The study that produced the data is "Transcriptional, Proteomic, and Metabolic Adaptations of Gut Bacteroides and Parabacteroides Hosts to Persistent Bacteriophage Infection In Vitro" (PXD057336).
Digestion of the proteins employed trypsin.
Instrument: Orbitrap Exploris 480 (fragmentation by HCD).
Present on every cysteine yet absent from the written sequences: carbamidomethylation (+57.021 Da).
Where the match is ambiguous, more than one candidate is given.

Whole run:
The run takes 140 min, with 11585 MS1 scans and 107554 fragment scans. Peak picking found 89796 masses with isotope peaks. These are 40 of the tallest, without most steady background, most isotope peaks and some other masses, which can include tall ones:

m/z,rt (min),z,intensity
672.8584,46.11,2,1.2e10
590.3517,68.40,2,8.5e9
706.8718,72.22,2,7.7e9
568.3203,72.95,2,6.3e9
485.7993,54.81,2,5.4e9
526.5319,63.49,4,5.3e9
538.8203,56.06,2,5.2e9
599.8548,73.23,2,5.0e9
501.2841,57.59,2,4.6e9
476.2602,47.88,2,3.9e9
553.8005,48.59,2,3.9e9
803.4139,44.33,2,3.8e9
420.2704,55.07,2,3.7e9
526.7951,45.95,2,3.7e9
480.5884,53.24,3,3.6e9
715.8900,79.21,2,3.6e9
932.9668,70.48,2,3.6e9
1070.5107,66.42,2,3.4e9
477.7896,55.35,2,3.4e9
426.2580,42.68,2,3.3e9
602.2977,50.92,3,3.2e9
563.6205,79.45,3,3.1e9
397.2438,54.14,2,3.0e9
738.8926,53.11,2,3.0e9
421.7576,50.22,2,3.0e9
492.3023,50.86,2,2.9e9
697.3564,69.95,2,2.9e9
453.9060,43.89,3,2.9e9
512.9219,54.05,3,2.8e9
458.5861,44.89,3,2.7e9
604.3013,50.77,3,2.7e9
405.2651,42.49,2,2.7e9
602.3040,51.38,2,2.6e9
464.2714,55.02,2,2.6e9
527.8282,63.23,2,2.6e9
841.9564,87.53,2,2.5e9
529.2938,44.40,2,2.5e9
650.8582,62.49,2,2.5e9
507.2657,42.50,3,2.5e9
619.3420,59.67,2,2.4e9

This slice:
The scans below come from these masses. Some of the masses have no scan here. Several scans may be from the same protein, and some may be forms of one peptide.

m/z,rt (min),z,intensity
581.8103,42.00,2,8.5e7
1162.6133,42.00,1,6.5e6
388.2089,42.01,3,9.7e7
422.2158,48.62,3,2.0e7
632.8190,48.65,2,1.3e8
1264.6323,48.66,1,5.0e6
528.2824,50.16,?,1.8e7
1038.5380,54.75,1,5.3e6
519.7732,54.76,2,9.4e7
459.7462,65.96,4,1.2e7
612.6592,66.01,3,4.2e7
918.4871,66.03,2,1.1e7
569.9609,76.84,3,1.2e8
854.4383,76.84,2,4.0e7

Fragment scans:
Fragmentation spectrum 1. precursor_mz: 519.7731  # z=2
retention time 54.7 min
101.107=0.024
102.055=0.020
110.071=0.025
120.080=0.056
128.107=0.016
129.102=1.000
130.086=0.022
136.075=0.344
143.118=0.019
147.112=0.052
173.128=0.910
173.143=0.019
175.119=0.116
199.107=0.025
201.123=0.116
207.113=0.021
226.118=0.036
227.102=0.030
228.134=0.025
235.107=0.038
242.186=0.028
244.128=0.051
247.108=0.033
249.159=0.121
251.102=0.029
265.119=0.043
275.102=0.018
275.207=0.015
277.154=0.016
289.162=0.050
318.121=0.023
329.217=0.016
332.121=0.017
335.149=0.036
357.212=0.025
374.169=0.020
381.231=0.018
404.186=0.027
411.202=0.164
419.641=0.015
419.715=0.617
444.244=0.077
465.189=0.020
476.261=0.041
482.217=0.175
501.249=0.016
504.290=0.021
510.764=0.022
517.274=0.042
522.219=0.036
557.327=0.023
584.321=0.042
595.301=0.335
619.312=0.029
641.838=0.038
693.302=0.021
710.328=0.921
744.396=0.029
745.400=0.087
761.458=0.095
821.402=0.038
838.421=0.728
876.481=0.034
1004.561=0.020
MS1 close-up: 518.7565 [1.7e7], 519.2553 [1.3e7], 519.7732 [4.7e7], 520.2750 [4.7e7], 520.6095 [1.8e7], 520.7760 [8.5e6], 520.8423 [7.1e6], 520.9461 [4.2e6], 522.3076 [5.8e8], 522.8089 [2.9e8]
Ion assignments:
* 175.119 = y1+
* 335.149 = y2+
* 482.217 = y3+
* 595.301 = y4+
* 710.328 = y5+
* 838.421 = y6+
* 419.715 = y6++
* 476.261 = y7++
* 201.123 = b2+
* 329.217 = b3+
* 444.244 = b4+
* 557.327 = b5+
* 318.121 = y2-NH3+
* 465.189 = y3-NH3+
* 693.302 = y5-NH3+
* 821.402 = y6-NH3+
* 411.202 = y6-NH3++
* 173.128 = a2+
* 510.764 = precursor-H2O++
* 242.186 = internal-IK
* 244.128 = internal-KD
* 357.212 = internal-IKD
* 101.107 = imm(K)
* 120.080 = imm(F)
Matches:
  SIKDIFCR (0.99)

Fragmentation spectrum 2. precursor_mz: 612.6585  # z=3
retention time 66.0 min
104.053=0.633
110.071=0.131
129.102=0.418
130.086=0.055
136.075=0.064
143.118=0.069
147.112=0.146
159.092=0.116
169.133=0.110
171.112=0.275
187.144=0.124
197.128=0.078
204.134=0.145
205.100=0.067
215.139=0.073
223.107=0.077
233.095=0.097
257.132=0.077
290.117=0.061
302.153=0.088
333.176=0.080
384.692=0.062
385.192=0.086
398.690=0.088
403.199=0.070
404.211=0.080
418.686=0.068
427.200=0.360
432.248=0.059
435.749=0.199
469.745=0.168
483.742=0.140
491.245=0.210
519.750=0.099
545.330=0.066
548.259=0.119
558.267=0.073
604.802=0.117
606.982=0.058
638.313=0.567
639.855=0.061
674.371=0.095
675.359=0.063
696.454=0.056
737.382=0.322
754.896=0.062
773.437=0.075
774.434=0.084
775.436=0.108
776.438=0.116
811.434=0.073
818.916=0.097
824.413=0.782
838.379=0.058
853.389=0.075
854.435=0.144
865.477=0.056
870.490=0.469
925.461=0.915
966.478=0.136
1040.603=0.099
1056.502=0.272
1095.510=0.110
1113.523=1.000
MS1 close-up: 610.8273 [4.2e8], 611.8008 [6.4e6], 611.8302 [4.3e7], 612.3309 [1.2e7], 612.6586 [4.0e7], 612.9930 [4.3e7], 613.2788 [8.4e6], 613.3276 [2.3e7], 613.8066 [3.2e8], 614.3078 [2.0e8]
Ion assignments:
* 147.112 = y1+
* 432.248 = y4+
* 545.330 = y5+
* 674.371 = y6+
* 773.437 = y7+
* 870.490 = y8+
* 435.749 = y8++
* 1040.603 = y10+
* 639.855 = y12++
* 818.916 = y15++
* 854.435 = y16++
* 558.267 = b5+
* 398.690 = b7++
* 853.389 = b8+
* 427.200 = b8++
* 966.478 = b9+
* 483.742 = b9++
* 129.102 = y1-H2O+
* 130.086 = y1-NH3+
* 418.686 = b8-NH3++
* 606.982 = precursor-NH3+++
* 110.071 = imm(H)
* 159.092 = imm(W)
Matches:
  KAGWDTHGLPVELGVEK (0.99)

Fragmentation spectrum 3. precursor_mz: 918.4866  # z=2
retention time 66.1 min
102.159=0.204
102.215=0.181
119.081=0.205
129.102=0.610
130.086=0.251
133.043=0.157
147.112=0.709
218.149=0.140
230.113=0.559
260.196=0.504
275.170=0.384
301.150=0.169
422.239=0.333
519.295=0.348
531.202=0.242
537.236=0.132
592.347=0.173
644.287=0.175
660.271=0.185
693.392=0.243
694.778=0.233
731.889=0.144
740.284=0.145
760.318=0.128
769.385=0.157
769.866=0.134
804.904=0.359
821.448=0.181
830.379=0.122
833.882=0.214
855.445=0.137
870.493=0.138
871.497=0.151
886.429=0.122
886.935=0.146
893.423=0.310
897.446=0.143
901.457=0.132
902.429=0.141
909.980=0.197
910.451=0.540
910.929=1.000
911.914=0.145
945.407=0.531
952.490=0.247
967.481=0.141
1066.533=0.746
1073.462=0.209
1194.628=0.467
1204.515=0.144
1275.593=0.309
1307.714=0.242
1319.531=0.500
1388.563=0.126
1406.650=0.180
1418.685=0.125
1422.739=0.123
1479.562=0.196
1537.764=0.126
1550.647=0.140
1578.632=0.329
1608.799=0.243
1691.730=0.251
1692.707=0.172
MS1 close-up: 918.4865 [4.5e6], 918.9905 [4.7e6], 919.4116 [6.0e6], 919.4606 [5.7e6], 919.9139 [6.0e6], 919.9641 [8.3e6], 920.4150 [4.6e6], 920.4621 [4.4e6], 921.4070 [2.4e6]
Ion assignments:
* 147.112 = y1+
* 952.490 = y8+
* 1066.533 = y9+
* 1194.628 = y10+
* 1307.714 = y11+
* 129.102 = y1-H2O+
* 130.086 = y1-NH3+
Matches:
  EIDGIIKNRQTYGAEK selected as M+1 (0.80)
  another sequence or form (0.20)
Probably mixed in: NMLRDEADQMDCVLK (2+), giving y2+ 260.196, y4+ 519.295, y7+ 893.423, b10+ 1204.515, b14+ 1691.730

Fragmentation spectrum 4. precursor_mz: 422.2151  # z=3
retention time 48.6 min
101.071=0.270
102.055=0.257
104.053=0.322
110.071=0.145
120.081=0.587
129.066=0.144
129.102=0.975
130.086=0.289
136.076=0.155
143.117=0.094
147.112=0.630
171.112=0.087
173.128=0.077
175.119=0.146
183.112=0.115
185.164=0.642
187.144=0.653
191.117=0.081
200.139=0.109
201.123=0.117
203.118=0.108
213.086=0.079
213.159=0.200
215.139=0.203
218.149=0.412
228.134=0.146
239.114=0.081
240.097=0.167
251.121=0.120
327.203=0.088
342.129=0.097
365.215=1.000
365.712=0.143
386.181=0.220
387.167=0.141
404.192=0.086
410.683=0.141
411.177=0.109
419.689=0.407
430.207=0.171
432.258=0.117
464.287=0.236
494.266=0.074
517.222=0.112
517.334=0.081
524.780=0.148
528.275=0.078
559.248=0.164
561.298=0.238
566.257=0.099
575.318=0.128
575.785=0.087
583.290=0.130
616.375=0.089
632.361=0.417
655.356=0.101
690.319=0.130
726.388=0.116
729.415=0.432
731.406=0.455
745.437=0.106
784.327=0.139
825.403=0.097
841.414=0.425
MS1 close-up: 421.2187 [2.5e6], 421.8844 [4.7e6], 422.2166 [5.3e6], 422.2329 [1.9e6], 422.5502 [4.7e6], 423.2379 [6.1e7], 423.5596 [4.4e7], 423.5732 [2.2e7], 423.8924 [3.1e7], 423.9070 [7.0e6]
Ion assignments:
* 147.112 = y1+
* 218.149 = y2+
* 365.215 = y3+
* 183.112 = y3++
* 464.287 = y4+
* 430.207 = b3+
* 559.248 = b4+
* 129.102 = y1-H2O+
* 130.086 = y1-NH3+
* 200.139 = y2-H2O+
* 201.123 = y2-NH3+
* 575.318 = y5-NH3+
* 784.327 = b6-NH3+
* 101.071 = imm(Q)
* 102.055 = imm(E)
* 120.081 = imm(F)
Matches:
  KWDENQVFAK (0.99)

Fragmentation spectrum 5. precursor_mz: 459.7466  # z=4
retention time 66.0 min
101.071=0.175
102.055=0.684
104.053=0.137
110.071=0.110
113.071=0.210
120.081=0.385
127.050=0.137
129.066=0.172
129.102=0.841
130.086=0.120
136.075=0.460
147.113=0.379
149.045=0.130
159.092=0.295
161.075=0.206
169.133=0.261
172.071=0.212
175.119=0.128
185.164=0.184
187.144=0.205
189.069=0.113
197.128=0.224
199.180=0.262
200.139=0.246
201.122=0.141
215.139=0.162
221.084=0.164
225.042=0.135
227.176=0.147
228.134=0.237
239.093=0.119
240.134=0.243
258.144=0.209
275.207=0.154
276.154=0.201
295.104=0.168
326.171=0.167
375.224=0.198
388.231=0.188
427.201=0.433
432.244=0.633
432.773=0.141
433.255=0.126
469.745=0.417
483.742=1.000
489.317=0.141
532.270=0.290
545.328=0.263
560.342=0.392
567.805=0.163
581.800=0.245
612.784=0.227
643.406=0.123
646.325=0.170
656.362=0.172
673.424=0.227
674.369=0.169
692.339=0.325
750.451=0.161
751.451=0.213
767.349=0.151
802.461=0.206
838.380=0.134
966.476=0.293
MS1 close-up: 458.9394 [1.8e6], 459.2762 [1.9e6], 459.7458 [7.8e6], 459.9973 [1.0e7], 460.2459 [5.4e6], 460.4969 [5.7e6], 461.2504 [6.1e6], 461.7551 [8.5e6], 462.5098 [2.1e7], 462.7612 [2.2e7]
Same neutral mass as scan 2, at another charge and at about the same time. Shared peaks include that scan's b8++, b9+, b9++, y1+, y4+, y5+ and y6+.
Ion assignments:
* 147.113 = y1+
* 276.154 = y2+
* 375.224 = y3+
* 432.244 = y4+
* 545.328 = y5+
* 674.369 = y6+
* 200.139 = b2+
* 427.201 = b8++
* 966.476 = b9+
* 483.742 = b9++
* 532.270 = b10++
* 581.800 = b11++
* 646.325 = b12++
* 129.102 = y1-H2O+
* 130.086 = y1-NH3+
* 258.144 = y2-H2O+
* 656.362 = y6-H2O+
* 240.134 = b3-NH3+
* 120.081 = b3-H2O++
* 326.171 = internal-PVE
* 102.055 = imm(E)
* 110.071 = imm(H)
* 159.092 = imm(W)
Matches:
  KAGWDTHGLPVELGVEK (0.99)

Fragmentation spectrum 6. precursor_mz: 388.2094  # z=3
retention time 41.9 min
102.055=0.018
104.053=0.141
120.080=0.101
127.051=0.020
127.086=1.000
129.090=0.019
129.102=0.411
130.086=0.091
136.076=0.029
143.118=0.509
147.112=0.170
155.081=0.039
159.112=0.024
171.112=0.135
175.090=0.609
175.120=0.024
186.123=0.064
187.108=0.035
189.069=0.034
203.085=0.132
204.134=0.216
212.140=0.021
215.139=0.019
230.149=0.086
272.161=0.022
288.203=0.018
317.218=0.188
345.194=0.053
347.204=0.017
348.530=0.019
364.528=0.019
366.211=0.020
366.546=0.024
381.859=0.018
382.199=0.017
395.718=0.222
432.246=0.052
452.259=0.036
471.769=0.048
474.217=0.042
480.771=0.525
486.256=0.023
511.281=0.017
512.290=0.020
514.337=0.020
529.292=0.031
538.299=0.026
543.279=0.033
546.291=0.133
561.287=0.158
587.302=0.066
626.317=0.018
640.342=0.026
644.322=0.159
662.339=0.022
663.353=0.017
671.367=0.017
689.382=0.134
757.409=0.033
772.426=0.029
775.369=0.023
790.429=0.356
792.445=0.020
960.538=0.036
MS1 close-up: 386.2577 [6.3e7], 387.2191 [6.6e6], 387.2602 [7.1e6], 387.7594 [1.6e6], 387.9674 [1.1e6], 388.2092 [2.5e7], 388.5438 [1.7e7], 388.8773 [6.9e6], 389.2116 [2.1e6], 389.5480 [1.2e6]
Ion assignments:
* 147.112 = y1+
* 204.134 = y2+
* 317.218 = y3+
* 159.112 = y3++
* 432.246 = y4+
* 561.287 = y5+
* 689.382 = y6+
* 345.194 = y6++
* 790.429 = y7+
* 395.718 = y7++
* 452.259 = y8++
* 960.538 = y9+
* 480.771 = y9++
* 546.291 = y10++
* 364.528 = y10+++
* 203.085 = b2+
* 129.102 = y1-H2O+
* 130.086 = y1-NH3+
* 186.123 = y2-H2O+
* 187.108 = y2-NH3+
* 543.279 = y5-H2O+
* 671.367 = y6-H2O+
* 772.426 = y7-H2O+
* 471.769 = y9-H2O++
* 175.090 = a2+
* 143.118 = internal-GI-CO
* 171.112 = internal-GI
* 189.069 = internal-MG
* 212.140 = internal-TK-H2O
* 215.139 = internal-IT
* 230.149 = internal-TK
* 272.161 = internal-GIT
* 474.217 = internal-TKED
* 486.256 = internal-KEDI
* 102.055 = imm(E)
* 104.053 = imm(M)
Matches:
  AMGITKEDIGK (0.99)

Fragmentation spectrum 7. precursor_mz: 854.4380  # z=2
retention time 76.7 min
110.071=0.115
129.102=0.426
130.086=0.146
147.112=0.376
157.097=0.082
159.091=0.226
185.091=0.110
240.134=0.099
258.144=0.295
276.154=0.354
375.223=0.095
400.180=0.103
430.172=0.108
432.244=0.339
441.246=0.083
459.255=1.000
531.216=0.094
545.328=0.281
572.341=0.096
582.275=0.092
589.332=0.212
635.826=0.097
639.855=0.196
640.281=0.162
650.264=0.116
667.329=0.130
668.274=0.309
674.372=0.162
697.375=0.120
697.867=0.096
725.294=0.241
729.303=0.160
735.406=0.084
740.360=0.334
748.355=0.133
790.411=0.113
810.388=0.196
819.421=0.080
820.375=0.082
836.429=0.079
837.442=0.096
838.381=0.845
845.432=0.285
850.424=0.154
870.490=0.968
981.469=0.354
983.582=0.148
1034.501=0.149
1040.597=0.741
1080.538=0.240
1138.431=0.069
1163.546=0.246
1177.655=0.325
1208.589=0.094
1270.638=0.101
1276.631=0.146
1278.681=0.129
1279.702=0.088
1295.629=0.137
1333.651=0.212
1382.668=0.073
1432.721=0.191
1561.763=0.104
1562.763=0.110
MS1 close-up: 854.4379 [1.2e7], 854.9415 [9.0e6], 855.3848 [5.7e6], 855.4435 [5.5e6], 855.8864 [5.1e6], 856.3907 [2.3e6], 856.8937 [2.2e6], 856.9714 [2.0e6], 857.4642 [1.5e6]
Relative to scan 2, the neutral mass is about 128.09 Da lighter. The peaks in common include scan 2's y1+, y4+, y5+, y6+, y8+, y10+ and y12++. Shifted by that mass: that scan's b5+ to 430.172 (b4+ here), b8+ to 725.294 (b7+ here), b9+ to 838.381 (b8+ here).
Ion assignments:
* 147.112 = y1+
* 276.154 = y2+
* 375.223 = y3+
* 432.244 = y4+
* 545.328 = y5+
* 674.372 = y6+
* 870.490 = y8+
* 983.582 = y9+
* 1040.597 = y10+
* 1177.655 = y11+
* 589.332 = y11++
* 639.855 = y12++
* 697.375 = y13++
* 790.411 = y14++
* 430.172 = b4+
* 531.216 = b5+
* 668.274 = b6+
* 725.294 = b7+
* 838.381 = b8+
* 1034.501 = b10+
* 1163.546 = b11+
* 582.275 = b11++
* 1276.631 = b12+
* 1333.651 = b13+
* 667.329 = b13++
* 1432.721 = b14+
* 1561.763 = b15+
* 129.102 = y1-H2O+
* 130.086 = y1-NH3+
* 258.144 = y2-H2O+
* 650.264 = b6-H2O+
* 820.375 = b8-H2O+
* 640.281 = a6+
* 810.388 = a8+
* 845.432 = precursor-H2O++
* 157.097 = internal-GV
* 110.071 = imm(H)
* 159.091 = imm(W)
* 1562.763 = b15+ isotope
Matches:
  AGWDTHGLPVELGVEK (0.99)
Probably mixed in: DDPSSQVMDYIPSQK (2+), giving y4+ 459.255, y5+ 572.341, b7+ 729.303, y6+ 735.406, y7+ 850.424, y8+ 981.469, y9+ 1080.538, b10+ 1138.431, y10+ 1208.589, y11+ 1295.629, y12+ 1382.668

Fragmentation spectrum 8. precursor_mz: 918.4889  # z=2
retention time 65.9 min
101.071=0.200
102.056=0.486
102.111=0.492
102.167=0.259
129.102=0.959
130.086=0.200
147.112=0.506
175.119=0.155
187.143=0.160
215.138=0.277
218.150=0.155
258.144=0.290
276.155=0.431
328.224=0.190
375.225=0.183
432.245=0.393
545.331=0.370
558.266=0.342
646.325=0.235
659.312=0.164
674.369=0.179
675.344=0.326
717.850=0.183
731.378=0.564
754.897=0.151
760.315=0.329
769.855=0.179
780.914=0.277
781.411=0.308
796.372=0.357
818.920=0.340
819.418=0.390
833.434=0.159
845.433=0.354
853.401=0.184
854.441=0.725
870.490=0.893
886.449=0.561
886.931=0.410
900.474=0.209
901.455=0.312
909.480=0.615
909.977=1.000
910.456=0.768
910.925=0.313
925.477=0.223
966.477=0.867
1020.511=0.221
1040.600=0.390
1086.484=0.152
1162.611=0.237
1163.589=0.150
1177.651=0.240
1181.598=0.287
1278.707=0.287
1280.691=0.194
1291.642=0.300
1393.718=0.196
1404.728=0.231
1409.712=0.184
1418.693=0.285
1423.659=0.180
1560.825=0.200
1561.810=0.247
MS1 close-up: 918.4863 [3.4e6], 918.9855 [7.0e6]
The same neutral mass as scan 5, at another charge and at about the same time. Recurring here: that scan's b9+, b12++, y1+, y2+, y3+, y4+, y5+ and y6+.
Ion assignments:
* 147.112 = y1+
* 276.155 = y2+
* 375.225 = y3+
* 432.245 = y4+
* 545.331 = y5+
* 674.369 = y6+
* 870.490 = y8+
* 1040.600 = y10+
* 1177.651 = y11+
* 1278.707 = y12+
* 1393.718 = y13+
* 818.920 = y15++
* 854.441 = y16++
* 558.266 = b5+
* 659.312 = b6+
* 796.372 = b7+
* 853.401 = b8+
* 966.477 = b9+
* 1162.611 = b11+
* 1291.642 = b12+
* 646.325 = b12++
* 1404.728 = b13+
* 731.378 = b14++
* 1560.825 = b15+
* 780.914 = b15++
* 845.433 = b16++
* 129.102 = y1-H2O+
* 130.086 = y1-NH3+
* 258.144 = y2-H2O+
* 1561.810 = y14-H2O+
* 781.411 = y14-H2O++
* 909.480 = precursor-H2O++
* 909.977 = precursor-NH3++
* 102.056 = imm(E)
* 819.418 = y15++ isotope
Matches:
  KAGWDTHGLPVELGVEK (0.99)

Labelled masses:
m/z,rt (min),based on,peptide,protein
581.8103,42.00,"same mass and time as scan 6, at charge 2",AMGITKEDIGK,ileS
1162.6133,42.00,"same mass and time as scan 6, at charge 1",AMGITKEDIGK,ileS
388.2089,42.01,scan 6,AMGITKEDIGK,ileS
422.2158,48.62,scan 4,KWDENQVFAK,ileS
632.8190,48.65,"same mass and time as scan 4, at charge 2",KWDENQVFAK,ileS
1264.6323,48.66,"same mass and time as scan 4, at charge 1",KWDENQVFAK,ileS
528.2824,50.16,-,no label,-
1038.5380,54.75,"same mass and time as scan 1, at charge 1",SIKDIFCR,ileS
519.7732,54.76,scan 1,SIKDIFCR,ileS
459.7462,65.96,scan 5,KAGWDTHGLPVELGVEK,ileS
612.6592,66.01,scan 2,KAGWDTHGLPVELGVEK,ileS
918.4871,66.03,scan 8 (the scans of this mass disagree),KAGWDTHGLPVELGVEK,ileS
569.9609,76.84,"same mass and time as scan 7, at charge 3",AGWDTHGLPVELGVEK,ileS
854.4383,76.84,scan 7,AGWDTHGLPVELGVEK,ileS

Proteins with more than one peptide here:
- Scans 1, 2, 4, 5, 6, 7 and 8: 5 peptides of Isoleucine--tRNA ligase (ileS, A0A6N2TT18, Bacteroides intestinalis). These scans cover residues 23-32, 65-72 and 84-111 of its 1141 residues.